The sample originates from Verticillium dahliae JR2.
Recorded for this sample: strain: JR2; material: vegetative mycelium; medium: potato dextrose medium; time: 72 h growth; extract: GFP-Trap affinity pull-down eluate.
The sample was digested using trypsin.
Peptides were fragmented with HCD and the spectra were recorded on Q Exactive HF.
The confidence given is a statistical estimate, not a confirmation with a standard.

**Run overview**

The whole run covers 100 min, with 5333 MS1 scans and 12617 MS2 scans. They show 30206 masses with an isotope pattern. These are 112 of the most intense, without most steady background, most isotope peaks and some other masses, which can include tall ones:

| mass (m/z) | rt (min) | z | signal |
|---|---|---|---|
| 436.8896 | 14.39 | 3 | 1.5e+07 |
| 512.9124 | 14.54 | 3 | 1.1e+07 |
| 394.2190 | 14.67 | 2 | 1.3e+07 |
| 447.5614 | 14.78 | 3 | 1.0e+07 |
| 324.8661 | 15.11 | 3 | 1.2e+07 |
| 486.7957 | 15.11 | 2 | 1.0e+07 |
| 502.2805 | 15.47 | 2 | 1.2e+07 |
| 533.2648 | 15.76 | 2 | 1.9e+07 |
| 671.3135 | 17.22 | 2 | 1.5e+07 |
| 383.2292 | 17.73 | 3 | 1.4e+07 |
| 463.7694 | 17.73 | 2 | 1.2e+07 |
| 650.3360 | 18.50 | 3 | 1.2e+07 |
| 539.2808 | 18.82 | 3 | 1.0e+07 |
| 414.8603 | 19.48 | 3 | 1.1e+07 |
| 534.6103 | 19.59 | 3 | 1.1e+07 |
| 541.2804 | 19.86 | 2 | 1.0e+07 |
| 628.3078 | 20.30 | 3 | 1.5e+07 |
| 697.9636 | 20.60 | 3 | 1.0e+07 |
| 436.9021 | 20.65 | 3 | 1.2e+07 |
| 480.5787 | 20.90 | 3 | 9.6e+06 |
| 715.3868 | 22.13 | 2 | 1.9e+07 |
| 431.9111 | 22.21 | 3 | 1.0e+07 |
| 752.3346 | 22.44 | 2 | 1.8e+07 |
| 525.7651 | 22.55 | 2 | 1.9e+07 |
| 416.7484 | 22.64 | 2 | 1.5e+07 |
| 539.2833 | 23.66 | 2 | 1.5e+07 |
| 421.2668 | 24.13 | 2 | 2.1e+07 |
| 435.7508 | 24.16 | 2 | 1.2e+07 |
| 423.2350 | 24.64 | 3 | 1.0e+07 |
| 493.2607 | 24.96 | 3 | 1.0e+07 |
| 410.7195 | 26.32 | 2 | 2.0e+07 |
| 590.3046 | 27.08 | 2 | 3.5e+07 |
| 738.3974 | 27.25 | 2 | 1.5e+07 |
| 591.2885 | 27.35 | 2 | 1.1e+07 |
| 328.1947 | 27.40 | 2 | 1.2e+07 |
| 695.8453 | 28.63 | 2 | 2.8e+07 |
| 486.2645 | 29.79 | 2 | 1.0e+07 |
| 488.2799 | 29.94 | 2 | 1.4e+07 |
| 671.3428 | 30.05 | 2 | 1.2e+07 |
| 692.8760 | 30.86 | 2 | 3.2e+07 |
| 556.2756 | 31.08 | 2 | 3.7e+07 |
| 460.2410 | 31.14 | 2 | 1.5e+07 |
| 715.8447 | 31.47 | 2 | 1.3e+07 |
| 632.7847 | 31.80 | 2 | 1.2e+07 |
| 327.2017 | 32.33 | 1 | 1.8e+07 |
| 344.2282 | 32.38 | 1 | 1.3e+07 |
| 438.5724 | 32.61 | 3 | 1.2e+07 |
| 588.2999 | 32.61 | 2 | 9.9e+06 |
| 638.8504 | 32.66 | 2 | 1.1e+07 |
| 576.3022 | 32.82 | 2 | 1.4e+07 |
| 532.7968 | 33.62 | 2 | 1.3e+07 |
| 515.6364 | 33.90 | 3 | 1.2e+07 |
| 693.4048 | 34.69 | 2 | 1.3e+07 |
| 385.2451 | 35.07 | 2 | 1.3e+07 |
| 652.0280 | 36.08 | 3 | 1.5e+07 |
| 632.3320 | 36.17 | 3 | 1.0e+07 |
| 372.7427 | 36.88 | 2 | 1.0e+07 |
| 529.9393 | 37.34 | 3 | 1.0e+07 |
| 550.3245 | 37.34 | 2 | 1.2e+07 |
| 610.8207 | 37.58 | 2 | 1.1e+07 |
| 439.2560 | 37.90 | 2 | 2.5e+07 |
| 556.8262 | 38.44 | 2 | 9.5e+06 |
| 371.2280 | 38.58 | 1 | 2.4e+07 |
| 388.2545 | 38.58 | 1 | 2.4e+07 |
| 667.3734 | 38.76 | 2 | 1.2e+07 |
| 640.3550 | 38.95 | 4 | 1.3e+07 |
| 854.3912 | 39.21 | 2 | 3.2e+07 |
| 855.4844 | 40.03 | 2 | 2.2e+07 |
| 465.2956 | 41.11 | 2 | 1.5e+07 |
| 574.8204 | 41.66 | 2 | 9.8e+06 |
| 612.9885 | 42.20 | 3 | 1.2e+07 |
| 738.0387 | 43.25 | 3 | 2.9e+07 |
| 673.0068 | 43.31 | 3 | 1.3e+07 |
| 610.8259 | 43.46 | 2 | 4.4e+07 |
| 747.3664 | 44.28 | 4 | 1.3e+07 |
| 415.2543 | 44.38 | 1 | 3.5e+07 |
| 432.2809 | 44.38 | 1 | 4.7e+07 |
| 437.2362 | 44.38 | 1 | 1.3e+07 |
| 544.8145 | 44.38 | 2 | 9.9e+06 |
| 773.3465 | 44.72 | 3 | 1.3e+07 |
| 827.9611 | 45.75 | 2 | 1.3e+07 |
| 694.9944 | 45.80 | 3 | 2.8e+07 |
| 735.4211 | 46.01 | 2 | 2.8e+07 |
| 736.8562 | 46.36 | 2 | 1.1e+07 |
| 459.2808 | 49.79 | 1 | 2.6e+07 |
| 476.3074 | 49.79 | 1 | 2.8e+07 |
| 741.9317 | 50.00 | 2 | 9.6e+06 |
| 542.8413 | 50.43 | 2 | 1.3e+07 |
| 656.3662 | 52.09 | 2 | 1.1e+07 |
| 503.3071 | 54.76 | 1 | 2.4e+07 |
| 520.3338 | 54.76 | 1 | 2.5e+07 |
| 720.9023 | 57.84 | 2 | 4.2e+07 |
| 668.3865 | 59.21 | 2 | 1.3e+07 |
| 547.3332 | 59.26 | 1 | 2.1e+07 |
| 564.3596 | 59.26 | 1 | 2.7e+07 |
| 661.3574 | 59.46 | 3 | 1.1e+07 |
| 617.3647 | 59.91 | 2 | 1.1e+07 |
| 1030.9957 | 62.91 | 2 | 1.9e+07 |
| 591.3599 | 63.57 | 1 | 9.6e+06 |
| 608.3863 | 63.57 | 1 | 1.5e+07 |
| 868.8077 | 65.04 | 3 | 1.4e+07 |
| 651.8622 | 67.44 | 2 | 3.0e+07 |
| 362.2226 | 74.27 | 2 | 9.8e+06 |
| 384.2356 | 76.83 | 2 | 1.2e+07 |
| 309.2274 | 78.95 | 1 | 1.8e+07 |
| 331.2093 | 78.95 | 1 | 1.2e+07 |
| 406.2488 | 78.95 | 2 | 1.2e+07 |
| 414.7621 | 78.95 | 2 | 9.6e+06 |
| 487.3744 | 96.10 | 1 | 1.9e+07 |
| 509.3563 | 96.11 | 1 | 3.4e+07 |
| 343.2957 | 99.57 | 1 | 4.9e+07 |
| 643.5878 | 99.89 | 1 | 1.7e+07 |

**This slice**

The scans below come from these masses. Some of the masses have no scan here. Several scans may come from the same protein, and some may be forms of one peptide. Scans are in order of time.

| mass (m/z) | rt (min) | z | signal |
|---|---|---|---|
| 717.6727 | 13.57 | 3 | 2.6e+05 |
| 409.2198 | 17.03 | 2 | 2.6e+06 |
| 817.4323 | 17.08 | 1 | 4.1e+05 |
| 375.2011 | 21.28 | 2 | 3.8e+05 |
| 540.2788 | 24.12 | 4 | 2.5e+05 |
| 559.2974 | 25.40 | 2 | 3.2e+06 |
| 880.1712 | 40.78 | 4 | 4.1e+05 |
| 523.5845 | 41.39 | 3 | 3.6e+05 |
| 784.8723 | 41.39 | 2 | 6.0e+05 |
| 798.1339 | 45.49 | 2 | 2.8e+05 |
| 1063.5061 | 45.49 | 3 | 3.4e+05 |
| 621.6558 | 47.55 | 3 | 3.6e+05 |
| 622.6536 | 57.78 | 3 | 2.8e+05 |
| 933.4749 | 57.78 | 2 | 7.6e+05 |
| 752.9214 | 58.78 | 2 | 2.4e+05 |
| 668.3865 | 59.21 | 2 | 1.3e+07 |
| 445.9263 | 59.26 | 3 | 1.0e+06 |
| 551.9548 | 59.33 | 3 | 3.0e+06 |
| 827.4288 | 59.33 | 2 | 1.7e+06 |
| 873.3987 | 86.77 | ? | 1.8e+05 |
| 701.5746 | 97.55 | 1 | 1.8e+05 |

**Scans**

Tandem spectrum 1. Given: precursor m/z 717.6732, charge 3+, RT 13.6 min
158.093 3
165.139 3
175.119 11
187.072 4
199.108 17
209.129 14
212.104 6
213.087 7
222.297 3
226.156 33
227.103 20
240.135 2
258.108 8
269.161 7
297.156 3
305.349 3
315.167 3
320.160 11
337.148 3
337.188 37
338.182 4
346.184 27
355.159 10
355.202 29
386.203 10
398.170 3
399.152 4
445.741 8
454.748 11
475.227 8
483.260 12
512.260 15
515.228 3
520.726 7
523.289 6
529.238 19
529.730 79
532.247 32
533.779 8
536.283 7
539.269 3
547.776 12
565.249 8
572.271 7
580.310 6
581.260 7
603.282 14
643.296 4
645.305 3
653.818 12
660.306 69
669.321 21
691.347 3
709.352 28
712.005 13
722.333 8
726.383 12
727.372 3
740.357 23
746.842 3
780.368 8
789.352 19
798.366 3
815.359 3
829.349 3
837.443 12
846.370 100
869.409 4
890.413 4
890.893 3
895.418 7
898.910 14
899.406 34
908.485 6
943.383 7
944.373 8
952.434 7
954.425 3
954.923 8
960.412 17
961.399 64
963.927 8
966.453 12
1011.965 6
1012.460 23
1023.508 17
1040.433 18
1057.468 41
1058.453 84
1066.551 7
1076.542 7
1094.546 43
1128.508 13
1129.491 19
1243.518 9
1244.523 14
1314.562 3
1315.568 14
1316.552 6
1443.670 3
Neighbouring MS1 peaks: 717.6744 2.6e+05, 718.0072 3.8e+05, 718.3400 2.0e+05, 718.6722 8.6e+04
Explained peaks: 175.119 = y1 | 346.184 = y3 | 475.227 = y4 | 532.247 = y5 | 603.282 = y6 | 660.306 = y7 | 789.352 = y8 | 846.370 = y9 | 960.412 = y10 | 1057.468 = y11 | 529.238 = y11^2+ | 1128.508 = y12 | 1243.518 = y13 | 1314.562 = y14 | 898.910 = y19^2+ | 1011.965 = y21^2+ | 226.156 = b2 | 355.202 = b3 | 523.289 = b5 | 580.310 = b6 | 709.352 = b7 | 837.443 = b8 | 908.485 = b9 | 454.748 = b9^2+ | 1023.508 = b10 | 512.260 = b10^2+ | 1094.546 = b11 | 547.776 = b11^2+ | 158.093 = y1-NH3 | 515.228 = y5-NH3 | 829.349 = y9-NH3 | 943.383 = y10-NH3 | 1040.433 = y11-NH3 | 520.726 = y11-NH3^2+ | 954.425 = y20-H2O^2+ | 954.923 = y20-NH3^2+ | 209.129 = b2-NH3 | 337.188 = b3-H2O | 691.347 = b7-H2O | 445.741 = b9-H2O^2+ | 1076.542 = b11-H2O | 539.269 = b11-NH3^2+ | 1066.551 = a11 | 712.005 = precursor-NH3^3+ | 187.072 = int(GE) | 199.108 = int(PE-CO) | 212.104 = int(PN) | 227.103 = int(PE) | 258.108 = int(AGE) | 297.156 = int(GEK-H2O) | 315.167 = int(GEK) | 355.159 = int(EPAG) | 386.203 = int(AGEK) | 398.170 = int(DAPN) | 483.260 = int(PAGEK) | 581.260 = int(PEPAGE)
Possible identities: {"KPEPAGEKADAPNGEGAGEGNR": "99%"}

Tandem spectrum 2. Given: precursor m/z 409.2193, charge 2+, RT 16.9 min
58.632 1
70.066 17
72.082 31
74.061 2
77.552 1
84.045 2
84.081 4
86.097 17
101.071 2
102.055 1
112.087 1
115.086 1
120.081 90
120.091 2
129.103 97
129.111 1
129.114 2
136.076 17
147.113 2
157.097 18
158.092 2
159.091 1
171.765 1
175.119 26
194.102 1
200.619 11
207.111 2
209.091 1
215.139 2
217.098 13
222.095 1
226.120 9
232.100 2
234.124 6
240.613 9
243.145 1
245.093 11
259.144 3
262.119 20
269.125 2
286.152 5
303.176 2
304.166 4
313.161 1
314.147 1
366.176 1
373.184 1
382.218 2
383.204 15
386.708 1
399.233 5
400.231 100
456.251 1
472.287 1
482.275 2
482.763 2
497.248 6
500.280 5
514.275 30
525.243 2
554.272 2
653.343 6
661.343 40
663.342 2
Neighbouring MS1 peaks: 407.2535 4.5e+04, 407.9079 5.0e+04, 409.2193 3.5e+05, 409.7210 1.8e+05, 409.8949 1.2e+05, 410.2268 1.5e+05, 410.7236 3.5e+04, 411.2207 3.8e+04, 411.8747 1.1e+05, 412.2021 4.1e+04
Explained peaks: 175.119 = y1 | 303.176 = y2 | 400.231 = y3 | 514.275 = y4 | 661.343 = y5 | 157.097 = b2 | 304.166 = b3 | 158.092 = y1-NH3 | 382.218 = y3-H2O | 383.204 = y3-NH3 | 286.152 = b3-H2O | 497.248 = b5-H2O | 129.103 = a2 | 226.120 = int(PQ) | 234.124 = int(FN-CO) | 262.119 = int(FN) | 70.066 = imm(P) | 72.082 = imm(V) | 84.045 = imm(Q-NH3) | 101.071 = imm(Q) | 112.087 = imm(R-NH3) | 120.081 = imm(F) | 129.114 = imm(R)
Possible identities: {"GVFNPQR": "98%"}

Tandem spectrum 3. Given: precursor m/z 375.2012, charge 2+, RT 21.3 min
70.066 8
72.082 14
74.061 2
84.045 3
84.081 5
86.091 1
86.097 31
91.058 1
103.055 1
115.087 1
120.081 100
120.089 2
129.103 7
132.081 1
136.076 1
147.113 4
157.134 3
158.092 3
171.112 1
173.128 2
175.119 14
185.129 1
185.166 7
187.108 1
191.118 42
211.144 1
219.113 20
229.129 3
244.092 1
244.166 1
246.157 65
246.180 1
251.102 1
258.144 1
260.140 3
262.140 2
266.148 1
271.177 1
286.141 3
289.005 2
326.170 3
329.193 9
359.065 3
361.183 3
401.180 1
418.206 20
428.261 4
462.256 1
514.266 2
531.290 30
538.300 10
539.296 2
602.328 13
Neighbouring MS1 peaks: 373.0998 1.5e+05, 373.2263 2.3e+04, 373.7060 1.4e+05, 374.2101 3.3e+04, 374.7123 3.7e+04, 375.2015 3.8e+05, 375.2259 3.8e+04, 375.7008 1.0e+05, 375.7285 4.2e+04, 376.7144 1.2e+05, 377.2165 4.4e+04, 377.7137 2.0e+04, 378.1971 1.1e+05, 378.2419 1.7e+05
Explained peaks: 175.119 = y1 | 246.157 = y2 | 361.183 = y3 | 418.206 = y4 | 531.290 = y5 | 266.148 = y5^2+ | 602.328 = y6 | 219.113 = b2 | 158.092 = y1-NH3 | 229.129 = y2-NH3 | 401.180 = y4-NH3 | 514.266 = y5-NH3 | 191.118 = a2 | 157.134 = int(AL-CO) | 171.112 = int(LG) | 185.129 = int(AL) | 244.092 = int(GDA) | 286.141 = int(LGD) | 86.097 = imm(L/I) | 120.081 = imm(F)
Possible identities: {"FALGDAR": "99%"}

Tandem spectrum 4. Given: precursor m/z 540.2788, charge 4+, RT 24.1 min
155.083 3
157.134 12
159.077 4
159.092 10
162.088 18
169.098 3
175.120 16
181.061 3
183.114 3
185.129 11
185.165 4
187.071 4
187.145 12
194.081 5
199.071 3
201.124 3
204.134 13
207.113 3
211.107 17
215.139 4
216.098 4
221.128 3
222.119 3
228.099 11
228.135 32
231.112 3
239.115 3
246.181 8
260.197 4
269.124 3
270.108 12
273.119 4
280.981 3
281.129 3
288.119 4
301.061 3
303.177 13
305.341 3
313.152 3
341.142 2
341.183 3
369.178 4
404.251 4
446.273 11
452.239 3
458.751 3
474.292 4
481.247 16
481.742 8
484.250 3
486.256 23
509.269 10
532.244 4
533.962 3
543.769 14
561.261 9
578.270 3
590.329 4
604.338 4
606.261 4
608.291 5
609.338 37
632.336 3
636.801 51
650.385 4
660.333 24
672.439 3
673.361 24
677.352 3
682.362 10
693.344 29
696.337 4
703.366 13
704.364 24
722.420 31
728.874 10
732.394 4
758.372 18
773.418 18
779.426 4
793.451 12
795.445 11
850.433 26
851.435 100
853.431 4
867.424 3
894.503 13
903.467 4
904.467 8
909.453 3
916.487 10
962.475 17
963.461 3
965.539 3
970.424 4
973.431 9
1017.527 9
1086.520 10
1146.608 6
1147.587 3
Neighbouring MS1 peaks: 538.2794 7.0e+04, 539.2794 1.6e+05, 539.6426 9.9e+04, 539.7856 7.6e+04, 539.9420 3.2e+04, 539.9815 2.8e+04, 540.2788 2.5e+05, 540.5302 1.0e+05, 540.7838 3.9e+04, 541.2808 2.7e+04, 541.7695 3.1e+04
Explained peaks: 175.120 = y1 | 303.177 = y2 | 758.372 = y6 | 486.256 = y8^2+ | 1086.520 = y9 | 543.769 = y9^2+ | 608.291 = y10^2+ | 636.801 = y11^2+ | 693.344 = y12^2+ | 561.261 = b5 | 660.333 = b6 | 773.418 = b7 | 632.336 = a6 | 270.108 = int(GPD) | 369.178 = int(GPDV)
Possible identities: {"KYGPDVLLGEDGRPTQEQR": "99%"}

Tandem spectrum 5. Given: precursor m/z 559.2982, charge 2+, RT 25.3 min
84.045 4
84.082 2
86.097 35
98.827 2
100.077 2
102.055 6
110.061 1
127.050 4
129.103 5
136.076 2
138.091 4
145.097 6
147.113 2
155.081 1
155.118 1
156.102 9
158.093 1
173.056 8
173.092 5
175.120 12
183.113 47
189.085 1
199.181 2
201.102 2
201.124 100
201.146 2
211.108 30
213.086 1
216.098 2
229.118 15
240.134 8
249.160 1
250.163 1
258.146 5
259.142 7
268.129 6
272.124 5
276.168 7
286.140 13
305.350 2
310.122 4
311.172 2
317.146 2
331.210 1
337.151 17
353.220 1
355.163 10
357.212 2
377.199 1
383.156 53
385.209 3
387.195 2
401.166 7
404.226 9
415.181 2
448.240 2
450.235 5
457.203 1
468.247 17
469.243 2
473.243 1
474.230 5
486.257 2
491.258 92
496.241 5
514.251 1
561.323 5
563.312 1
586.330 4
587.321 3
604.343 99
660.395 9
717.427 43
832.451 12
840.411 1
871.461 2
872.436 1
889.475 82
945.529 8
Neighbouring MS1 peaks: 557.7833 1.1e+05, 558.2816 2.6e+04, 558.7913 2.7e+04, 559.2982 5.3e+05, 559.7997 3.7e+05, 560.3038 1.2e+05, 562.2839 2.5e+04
Explained peaks: 175.120 = y1 | 276.168 = y2 | 404.226 = y3 | 491.258 = y4 | 604.343 = y5 | 717.427 = y6 | 832.451 = y7 | 889.475 = y8 | 229.118 = b2 | 286.140 = b3 | 401.166 = b4 | 514.251 = b5 | 158.093 = y1-NH3 | 259.142 = y2-NH3 | 387.195 = y3-NH3 | 473.243 = y4-H2O | 474.230 = y4-NH3 | 586.330 = y5-H2O | 587.321 = y5-NH3 | 871.461 = y8-H2O | 211.108 = b2-H2O | 268.129 = b3-H2O | 383.156 = b4-H2O | 496.241 = b5-H2O | 102.055 = a1 | 201.124 = a2 | 258.146 = a3 | 486.257 = a5 | 173.056 = int(GD) | 216.098 = int(SQ) | 272.124 = int(VGD) | 317.146 = int(SQT) | 385.209 = int(VGDI) | 84.045 = imm(E-H2O) | 86.097 = imm(L/I)
Possible identities: {"EVGDIISQTR": "99%"}

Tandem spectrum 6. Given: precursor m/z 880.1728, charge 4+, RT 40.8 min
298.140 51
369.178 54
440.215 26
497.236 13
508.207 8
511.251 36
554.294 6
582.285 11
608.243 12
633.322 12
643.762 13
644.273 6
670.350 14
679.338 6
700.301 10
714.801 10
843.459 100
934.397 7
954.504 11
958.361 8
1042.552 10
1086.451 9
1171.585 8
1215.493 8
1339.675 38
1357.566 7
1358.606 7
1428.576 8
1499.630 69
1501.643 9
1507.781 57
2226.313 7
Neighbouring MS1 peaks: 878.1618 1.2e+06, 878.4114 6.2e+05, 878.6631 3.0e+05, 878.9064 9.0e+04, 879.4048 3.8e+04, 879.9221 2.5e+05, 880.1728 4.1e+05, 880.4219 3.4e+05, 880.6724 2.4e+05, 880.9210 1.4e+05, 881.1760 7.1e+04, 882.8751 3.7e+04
Explained peaks: 633.322 = y6 | 843.459 = y8 | 1042.552 = y10 | 1171.585 = y11 | 1339.675 = y13 | 670.350 = y13^2+ | 1507.781 = y15 | 700.301 = b7 | 508.207 = b10^2+ | 1086.451 = b11 | 1215.493 = b12 | 608.243 = b12^2+ | 643.762 = b13^2+ | 1357.566 = b14 | 1428.576 = b15 | 714.801 = b15^2+ | 1499.630 = b16 | 934.397 = b20^2+ | 954.504 = y9-NH3 | 298.140 = int(PAE) | 369.178 = int(APAE) | 440.215 = int(PAEAA) | 497.236 = int(PAEAQ) | 511.251 = int(PAEAAA)
Possible identities: {"N[Deamidated]GRDGAQEEGAEAAAAPAEAAAPAPAEAQPLGDVTNK via the M+1 peak": "80%", "NGRDGAQ[Deamidated]EEGAEAAAAPAEAAAPAPAEAQPLGDVTNK via the M+1 peak": "10%"}

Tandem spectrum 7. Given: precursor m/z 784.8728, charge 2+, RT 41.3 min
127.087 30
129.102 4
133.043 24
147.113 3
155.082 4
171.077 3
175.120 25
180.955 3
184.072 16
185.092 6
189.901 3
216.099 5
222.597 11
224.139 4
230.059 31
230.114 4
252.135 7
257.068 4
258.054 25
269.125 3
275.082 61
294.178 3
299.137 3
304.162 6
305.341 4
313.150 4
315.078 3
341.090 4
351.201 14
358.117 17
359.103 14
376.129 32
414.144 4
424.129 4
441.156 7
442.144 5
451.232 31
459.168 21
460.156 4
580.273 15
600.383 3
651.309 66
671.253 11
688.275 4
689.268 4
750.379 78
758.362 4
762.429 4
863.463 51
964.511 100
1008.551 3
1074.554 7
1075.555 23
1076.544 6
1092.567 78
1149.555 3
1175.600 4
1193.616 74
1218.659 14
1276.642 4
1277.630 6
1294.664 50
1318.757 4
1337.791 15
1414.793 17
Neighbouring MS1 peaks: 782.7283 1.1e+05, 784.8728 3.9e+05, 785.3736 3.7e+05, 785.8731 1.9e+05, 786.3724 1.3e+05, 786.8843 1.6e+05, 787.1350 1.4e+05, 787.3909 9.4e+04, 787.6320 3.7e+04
Explained peaks: 175.120 = y1 | 304.162 = y2 | 451.232 = y3 | 580.273 = y4 | 651.309 = y5 | 750.379 = y6 | 863.463 = y7 | 964.511 = y8 | 1092.567 = y9 | 1193.616 = y10 | 1294.664 = y11 | 275.082 = b2 | 376.129 = b3 | 1074.554 = y9-H2O | 1175.600 = y10-H2O | 1277.630 = y11-NH3 | 257.068 = b2-H2O | 258.054 = b2-NH3 | 358.117 = b3-H2O | 359.103 = b3-NH3 | 459.168 = b4-H2O | 688.275 = b6-H2O | 133.043 = a1 | 216.099 = int(NT) | 230.114 = int(TQ)
Possible identities: {"C[Carbamidomethyl]NTTQTIVAEFER": "99%"}

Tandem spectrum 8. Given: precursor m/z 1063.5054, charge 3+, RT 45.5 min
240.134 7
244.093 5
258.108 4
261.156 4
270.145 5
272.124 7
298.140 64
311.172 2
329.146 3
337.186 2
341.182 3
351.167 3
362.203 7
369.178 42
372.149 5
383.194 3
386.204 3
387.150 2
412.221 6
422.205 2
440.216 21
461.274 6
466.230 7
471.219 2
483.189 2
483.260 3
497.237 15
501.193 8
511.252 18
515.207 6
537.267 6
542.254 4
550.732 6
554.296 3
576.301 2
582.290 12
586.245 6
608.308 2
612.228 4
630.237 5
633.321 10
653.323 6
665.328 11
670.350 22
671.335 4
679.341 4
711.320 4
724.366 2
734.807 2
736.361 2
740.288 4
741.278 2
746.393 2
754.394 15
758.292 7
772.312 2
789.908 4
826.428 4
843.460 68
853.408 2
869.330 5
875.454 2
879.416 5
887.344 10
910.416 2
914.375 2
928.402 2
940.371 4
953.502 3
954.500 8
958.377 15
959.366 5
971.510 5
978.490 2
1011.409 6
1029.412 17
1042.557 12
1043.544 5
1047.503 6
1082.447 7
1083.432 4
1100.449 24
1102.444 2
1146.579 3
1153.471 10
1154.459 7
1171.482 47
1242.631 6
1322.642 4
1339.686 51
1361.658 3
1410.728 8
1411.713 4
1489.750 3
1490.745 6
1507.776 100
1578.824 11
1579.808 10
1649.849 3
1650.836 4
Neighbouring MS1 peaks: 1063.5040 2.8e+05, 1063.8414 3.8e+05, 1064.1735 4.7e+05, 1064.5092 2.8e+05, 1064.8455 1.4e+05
Explained peaks: 261.156 = y2 | 362.203 = y3 | 461.274 = y4 | 576.301 = y5 | 633.321 = y6 | 746.393 = y7 | 843.460 = y8 | 971.510 = y9 | 1042.557 = y10 | 1242.631 = y12 | 1339.686 = y13 | 670.350 = y13^2+ | 1410.728 = y14 | 1507.776 = y15 | 754.394 = y15^2+ | 1578.824 = y16 | 789.908 = y16^2+ | 1649.849 = y17 | 244.093 = b3 | 372.149 = b4 | 501.193 = b5 | 630.237 = b6 | 758.292 = b8 | 887.344 = b9 | 958.377 = b10 | 1029.412 = b11 | 1100.449 = b12 | 1171.482 = b13 | 826.428 = y8-NH3 | 953.502 = y9-H2O | 954.500 = y9-NH3 | 1322.642 = y13-NH3 | 1489.750 = y15-H2O | 1490.745 = y15-NH3 | 483.189 = b5-H2O | 612.228 = b6-H2O | 740.288 = b8-H2O | 741.278 = b8-NH3 | 869.330 = b9-H2O | 940.371 = b10-H2O | 1011.409 = b11-H2O | 1082.447 = b12-H2O | 1083.432 = b12-NH3 | 1153.471 = b13-H2O | 1154.459 = b13-NH3 | 240.134 = int(AAP) | 258.108 = int(QE) | 272.124 = int(AEA) | 298.140 = int(PAE) | 311.172 = int(AAAP) | 329.146 = int(AQE) | 337.186 = int(APAP) | 369.178 = int(APAE) | 383.194 = int(PLGD) | 387.150 = int(QEE) | 440.216 = int(PAEAA) | 466.230 = int(PAPAE) | 497.237 = int(PAEAQ) | 511.252 = int(PAEAAA) | 537.267 = int(PAPAEA)
Possible identities: {"DGAQEEGAEAAAAPAEAAAPAPAEAQPLGDVTNK": "99%"}

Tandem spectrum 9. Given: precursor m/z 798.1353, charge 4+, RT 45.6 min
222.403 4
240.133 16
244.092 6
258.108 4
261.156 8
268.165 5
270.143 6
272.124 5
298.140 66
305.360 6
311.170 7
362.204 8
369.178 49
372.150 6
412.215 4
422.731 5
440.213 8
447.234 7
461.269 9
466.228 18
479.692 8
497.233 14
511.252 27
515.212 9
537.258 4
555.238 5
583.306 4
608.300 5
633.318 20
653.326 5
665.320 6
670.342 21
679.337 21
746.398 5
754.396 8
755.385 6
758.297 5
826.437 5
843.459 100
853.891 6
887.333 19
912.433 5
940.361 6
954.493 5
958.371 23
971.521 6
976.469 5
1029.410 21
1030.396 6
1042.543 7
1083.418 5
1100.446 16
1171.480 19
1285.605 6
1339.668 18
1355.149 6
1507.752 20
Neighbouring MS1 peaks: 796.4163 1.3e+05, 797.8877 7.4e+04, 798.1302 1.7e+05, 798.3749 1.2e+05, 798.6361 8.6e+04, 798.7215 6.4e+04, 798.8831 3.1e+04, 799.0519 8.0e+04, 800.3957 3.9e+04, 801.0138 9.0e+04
Explained peaks: 261.156 = y2 | 362.204 = y3 | 461.269 = y4 | 633.318 = y6 | 746.398 = y7 | 843.459 = y8 | 971.521 = y9 | 1042.543 = y10 | 1339.668 = y13 | 670.342 = y13^2+ | 1507.752 = y15 | 754.396 = y15^2+ | 244.092 = b3 | 372.150 = b4 | 758.297 = b8 | 887.333 = b9 | 958.371 = b10 | 1029.410 = b11 | 1100.446 = b12 | 1171.480 = b13 | 826.437 = y8-NH3 | 954.493 = y9-NH3 | 940.361 = b10-H2O | 1083.418 = b12-NH3 | 240.133 = int(AAP) | 258.108 = int(QE) | 268.165 = int(PLG) | 272.124 = int(AEA) | 298.140 = int(PAE) | 311.170 = int(AAAP) | 369.178 = int(APAE) | 440.213 = int(PAEAA) | 466.228 = int(PAPAE) | 497.233 = int(PAEAQ) | 511.252 = int(PAEAAA) | 583.306 = int(PLGDVT)
Possible identities: {"DGAQEEGAEAAAAPAEAAAPAPAEAQPLGDVTNK via the M+1 peak": "99%"}

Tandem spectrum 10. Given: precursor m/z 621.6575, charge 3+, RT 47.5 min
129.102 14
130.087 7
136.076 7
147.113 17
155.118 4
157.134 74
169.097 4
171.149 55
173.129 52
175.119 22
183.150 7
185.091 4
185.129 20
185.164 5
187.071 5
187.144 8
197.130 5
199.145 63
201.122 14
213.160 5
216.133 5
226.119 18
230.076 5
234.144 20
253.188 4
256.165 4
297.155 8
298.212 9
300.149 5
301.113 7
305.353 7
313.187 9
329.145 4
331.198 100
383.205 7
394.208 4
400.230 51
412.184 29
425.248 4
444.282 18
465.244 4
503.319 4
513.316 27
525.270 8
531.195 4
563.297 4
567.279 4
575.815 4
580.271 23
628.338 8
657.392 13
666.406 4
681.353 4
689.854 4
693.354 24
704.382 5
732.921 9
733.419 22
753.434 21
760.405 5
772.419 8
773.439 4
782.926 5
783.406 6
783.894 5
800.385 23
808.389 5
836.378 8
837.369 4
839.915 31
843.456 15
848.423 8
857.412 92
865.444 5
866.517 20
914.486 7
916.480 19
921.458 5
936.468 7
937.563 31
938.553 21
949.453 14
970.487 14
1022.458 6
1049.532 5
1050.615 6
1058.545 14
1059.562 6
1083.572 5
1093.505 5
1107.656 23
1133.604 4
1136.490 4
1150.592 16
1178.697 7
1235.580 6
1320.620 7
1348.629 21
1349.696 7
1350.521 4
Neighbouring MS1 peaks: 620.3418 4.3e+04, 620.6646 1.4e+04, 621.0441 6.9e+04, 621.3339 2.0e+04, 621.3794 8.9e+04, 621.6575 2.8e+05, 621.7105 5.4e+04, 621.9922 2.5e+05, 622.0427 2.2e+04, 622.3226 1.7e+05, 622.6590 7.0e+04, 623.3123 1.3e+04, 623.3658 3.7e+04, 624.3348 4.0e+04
Explained peaks: 175.119 = y1 | 400.230 = y3 | 513.316 = y4 | 628.338 = y5 | 800.385 = y7 | 857.412 = y8 | 970.487 = y9 | 1083.572 = y10 | 783.406 = y15^2+ | 201.122 = b2 | 383.205 = y3-NH3 | 173.129 = a2 | 230.076 = int(GGD) | 297.155 = int(APQ) | 394.208 = int(PAPQ) | 412.184 = int(PQAD) | 465.244 = int(PAPQA) | 580.271 = int(PAPQAD)
Possible identities: {"SIPAPQADLIGGDDLPQR": "99%"}

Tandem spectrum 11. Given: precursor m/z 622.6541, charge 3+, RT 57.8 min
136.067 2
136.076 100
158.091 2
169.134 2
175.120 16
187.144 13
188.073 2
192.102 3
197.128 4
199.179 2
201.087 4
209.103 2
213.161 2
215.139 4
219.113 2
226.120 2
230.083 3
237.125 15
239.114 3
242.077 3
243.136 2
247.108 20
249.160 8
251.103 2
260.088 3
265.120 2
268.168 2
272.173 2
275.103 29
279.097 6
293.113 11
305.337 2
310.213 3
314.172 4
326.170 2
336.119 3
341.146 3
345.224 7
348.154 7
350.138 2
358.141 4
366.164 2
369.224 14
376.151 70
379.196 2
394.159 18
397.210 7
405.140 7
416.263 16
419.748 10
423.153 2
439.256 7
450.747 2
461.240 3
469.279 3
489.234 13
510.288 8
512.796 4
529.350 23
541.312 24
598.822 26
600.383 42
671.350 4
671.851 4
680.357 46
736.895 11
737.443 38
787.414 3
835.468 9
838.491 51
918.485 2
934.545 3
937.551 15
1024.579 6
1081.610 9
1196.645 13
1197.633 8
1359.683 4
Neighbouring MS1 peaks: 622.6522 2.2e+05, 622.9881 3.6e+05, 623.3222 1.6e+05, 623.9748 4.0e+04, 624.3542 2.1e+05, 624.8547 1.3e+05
Explained peaks: 175.120 = y1 | 345.224 = y3 | 416.263 = y4 | 529.350 = y5 | 600.383 = y6 | 737.443 = y7 | 369.224 = y7^2+ | 838.491 = y8 | 419.748 = y8^2+ | 937.551 = y9 | 469.279 = y9^2+ | 1024.579 = y10 | 512.796 = y10^2+ | 1081.610 = y11 | 541.312 = y11^2+ | 1196.645 = y12 | 598.822 = y12^2+ | 1359.683 = y13 | 680.357 = y13^2+ | 736.895 = y14^2+ | 787.414 = y15^2+ | 293.113 = b2 | 394.159 = b3 | 158.091 = y1-NH3 | 671.350 = y13-H2O^2+ | 671.851 = y13-NH3^2+ | 275.103 = b2-H2O | 376.151 = b3-H2O | 489.234 = b4-H2O | 265.120 = a2 | 366.164 = a3 | 187.144 = int(TL-CO) | 197.128 = int(TL-H2O) | 209.103 = int(HA) | 215.139 = int(TL) | 239.114 = int(TH) | 242.077 = int(DGS-H2O) | 251.103 = int(YD-CO) | 260.088 = int(DGS) | 279.097 = int(YD) | 336.119 = int(YDG) | 423.153 = int(YDGS) | 136.076 = imm(Y)
Possible identities: {"[Acetyl]-SYTLYDGSVTHALAAVR": "99%"}

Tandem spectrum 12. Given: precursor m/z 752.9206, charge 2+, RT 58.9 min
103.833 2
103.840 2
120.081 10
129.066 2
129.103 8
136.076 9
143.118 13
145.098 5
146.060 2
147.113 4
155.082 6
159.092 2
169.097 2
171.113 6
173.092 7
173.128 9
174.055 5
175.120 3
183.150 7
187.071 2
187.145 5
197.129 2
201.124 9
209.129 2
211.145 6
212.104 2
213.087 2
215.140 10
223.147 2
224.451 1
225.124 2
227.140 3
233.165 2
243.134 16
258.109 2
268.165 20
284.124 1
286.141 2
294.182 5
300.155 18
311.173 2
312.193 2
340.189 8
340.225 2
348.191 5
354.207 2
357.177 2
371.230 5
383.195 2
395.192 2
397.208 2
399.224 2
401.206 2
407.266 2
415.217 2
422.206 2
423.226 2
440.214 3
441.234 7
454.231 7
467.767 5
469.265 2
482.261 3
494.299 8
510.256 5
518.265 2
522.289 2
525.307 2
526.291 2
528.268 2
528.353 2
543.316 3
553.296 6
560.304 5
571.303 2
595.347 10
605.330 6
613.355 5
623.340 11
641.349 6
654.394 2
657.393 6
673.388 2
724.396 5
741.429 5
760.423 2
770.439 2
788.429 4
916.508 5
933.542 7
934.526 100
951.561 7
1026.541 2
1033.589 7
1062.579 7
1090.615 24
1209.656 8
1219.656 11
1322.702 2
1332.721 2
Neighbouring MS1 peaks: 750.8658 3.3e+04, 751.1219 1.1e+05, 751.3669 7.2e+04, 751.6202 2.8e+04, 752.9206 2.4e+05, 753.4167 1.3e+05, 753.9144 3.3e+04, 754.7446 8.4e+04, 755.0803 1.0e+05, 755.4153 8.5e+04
Explained peaks: 147.113 = y1 | 294.182 = y2 | 407.266 = y3 | 494.299 = y4 | 595.347 = y5 | 934.526 = y8 | 467.767 = y8^2+ | 1033.589 = y9 | 1090.615 = y10 | 1219.656 = y11 | 173.092 = b2 | 415.217 = b4 | 571.303 = b6 | 129.103 = y1-H2O | 916.508 = y8-H2O | 155.082 = b2-H2O | 268.165 = b3-H2O | 397.208 = b4-H2O | 454.231 = b5-H2O | 553.296 = b6-H2O | 145.098 = a2 | 543.316 = a6 | 173.128 = int(SL-CO) | 183.150 = int(PL-CO) | 187.071 = int(EG) | 187.145 = int(TL-CO) | 197.129 = int(VP) | 201.124 = int(SL) | 211.145 = int(PL) | 215.140 = int(TL) | 225.124 = int(LE-H2O) | 243.134 = int(LE) | 286.141 = int(EGV) | 300.155 = int(LEG) | 340.189 = int(PLE) | 348.191 = int(SLF) | 383.195 = int(EGVP) | 399.224 = int(LEGV) | 401.206 = int(TLEG) | 441.234 = int(PLET) | 528.268 = int(PLETS) | 641.349 = int(PLETSL) | 120.081 = imm(F)
Possible identities: {"ATLEGVPLETSLFK": "99%"}

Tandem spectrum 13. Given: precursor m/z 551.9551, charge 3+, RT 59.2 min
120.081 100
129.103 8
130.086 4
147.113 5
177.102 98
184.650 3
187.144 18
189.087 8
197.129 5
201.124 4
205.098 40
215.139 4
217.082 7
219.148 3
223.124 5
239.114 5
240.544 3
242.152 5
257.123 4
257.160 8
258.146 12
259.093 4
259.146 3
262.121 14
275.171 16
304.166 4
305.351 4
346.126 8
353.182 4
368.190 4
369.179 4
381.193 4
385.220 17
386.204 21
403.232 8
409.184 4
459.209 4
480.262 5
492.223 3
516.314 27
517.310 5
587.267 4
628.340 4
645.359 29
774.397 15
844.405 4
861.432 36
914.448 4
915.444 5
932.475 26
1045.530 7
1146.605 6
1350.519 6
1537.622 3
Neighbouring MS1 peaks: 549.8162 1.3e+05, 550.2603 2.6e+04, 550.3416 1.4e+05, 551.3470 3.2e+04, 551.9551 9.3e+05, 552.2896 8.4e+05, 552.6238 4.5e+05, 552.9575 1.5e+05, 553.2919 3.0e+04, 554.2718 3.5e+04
Explained peaks: 147.113 = y1 | 275.171 = y2 | 403.232 = y3 | 516.314 = y4 | 645.359 = y5 | 774.397 = y6 | 861.432 = y7 | 932.475 = y8 | 1146.605 = y10 | 205.098 = b2 | 262.121 = b3 | 409.184 = b4 | 129.103 = y1-H2O | 130.086 = y1-NH3 | 257.160 = y2-H2O | 258.146 = y2-NH3 | 385.220 = y3-H2O | 386.204 = y3-NH3 | 628.340 = y5-NH3 | 844.405 = y7-NH3 | 914.448 = y8-H2O | 915.444 = y8-NH3 | 177.102 = a2 | 381.193 = a4 | 187.144 = int(TL-CO) | 189.087 = int(SE-CO) | 197.129 = int(TL-H2O) | 201.124 = int(VT) | 215.139 = int(TL) | 217.082 = int(SE) | 242.152 = int(LQ) | 257.123 = int(QQ) | 259.093 = int(EE) | 304.166 = int(GFV) | 346.126 = int(SEE) | 459.209 = int(SEEL) | 120.081 = imm(F)
Possible identities: {"GFGFVTLASEELQQK": "99%"}

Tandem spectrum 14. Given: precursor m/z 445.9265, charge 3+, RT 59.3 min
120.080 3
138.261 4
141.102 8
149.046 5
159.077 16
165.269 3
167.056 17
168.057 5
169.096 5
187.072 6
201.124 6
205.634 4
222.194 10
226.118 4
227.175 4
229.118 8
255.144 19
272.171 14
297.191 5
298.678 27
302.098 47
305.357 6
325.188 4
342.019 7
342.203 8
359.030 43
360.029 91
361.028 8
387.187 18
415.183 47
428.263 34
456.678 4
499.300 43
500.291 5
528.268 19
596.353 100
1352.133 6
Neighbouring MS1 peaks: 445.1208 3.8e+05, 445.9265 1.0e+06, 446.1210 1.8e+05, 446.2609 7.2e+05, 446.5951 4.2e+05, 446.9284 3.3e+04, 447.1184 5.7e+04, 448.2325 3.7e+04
Explained peaks: 272.171 = y2 | 428.263 = y4 | 499.300 = y5 | 596.353 = y6 | 298.678 = y6^2+ | 187.072 = b2 | 302.098 = b3 | 415.183 = b4 | 528.268 = b5 | 255.144 = y2-NH3 | 159.077 = a2 | 387.187 = a4 | 141.102 = int(PA-CO) | 169.096 = int(PA) | 201.124 = int(DI-CO) | 226.118 = int(PAG) | 227.175 = int(II) | 229.118 = int(DI) | 325.188 = int(PAGV) | 342.203 = int(DII)
Possible identities: {"DADIIVIPAGVPR": "99%"}

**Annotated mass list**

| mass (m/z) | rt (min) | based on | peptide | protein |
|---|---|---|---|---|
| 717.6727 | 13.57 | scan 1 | KPEPAGEKADAPNGEGAGEGNR | RRM domain-containing protein (A0A2J8FCL4) |
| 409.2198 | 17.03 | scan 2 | GVFNPQR | Malate dehydrogenase (A0A444RRG8) |
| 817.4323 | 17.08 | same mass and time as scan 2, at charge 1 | GVFNPQR | Malate dehydrogenase (A0A444RRG8) |
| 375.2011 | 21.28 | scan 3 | FALGDAR | SGTA homodimerisation domain-containing protein (A0AA44WB50) |
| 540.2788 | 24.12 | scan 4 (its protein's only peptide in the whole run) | KYGPDVLLGEDGRPTQEQR | BHLH domain-containing protein (A0A444RY44) (rests on one peptide) |
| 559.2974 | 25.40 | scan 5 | EVGDIISQTR | Multiprotein-bridging factor 1 (A0A2J8BRL2) |
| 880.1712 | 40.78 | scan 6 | N[Deamidated]GRDGAQEEGAEAAAAPAEAAAPAPAEAQPLGDVTNK via the M+1 peak (uncertain) | RRM domain-containing protein (A0A2J8FCL4) |
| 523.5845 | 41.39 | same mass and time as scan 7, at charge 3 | C[Carbamidomethyl]NTTQTIVAEFER | Multiprotein-bridging factor 1 (A0A2J8BRL2) |
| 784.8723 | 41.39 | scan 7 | C[Carbamidomethyl]NTTQTIVAEFER | Multiprotein-bridging factor 1 (A0A2J8BRL2) |
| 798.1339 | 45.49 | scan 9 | DGAQEEGAEAAAAPAEAAAPAPAEAQPLGDVTNK via the M+1 peak | RRM domain-containing protein (A0A2J8FCL4) |
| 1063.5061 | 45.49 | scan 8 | DGAQEEGAEAAAAPAEAAAPAPAEAQPLGDVTNK | RRM domain-containing protein (A0A2J8FCL4) |
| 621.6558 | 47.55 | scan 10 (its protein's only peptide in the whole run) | SIPAPQADLIGGDDLPQR | Arf-GAP domain-containing protein (A0A2J8C9Q9) (rests on one peptide) |
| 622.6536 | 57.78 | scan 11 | [Acetyl]-SYTLYDGSVTHALAAVR | DUF1993 domain-containing protein (A0A2J8BYC1) |
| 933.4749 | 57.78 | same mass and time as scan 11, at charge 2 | [Acetyl]-SYTLYDGSVTHALAAVR | DUF1993 domain-containing protein (A0A2J8BYC1) |
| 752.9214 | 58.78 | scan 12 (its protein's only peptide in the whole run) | ATLEGVPLETSLFK | 37S ribosomal protein S35 (A0A2J8EA56) (rests on one peptide) |
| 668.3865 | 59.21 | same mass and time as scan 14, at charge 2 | DADIIVIPAGVPR | Malate dehydrogenase (A0A444RRG8) |
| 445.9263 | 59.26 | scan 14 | DADIIVIPAGVPR | Malate dehydrogenase (A0A444RRG8) |
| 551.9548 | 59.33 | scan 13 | GFGFVTLASEELQQK | RRM domain-containing protein (A0A2J8FCL4) |
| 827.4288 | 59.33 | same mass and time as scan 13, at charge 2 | GFGFVTLASEELQQK | RRM domain-containing protein (A0A2J8FCL4) |
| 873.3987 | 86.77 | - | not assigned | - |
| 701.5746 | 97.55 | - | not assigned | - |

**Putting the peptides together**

- Scans 1, 6, 8, 9 and 13: 4 peptides of RRM domain-containing protein (BJF96_g2511, A0A2J8FCL4). These scans cover residues 126-147, 166-202 and 288-302 of its 381 residues.
- Scans 2 and 14: 2 peptides of Malate dehydrogenase (VDGE_06317, A0A444RRG8). These scans cover residues 128-140 and 195-201 of its 389 residues.
- Scans 5 and 7: 2 peptides of Multiprotein-bridging factor 1 (BJF96_g9298, A0A2J8BRL2). These scans cover residues 79-88 and 104-116 of its 151 residues.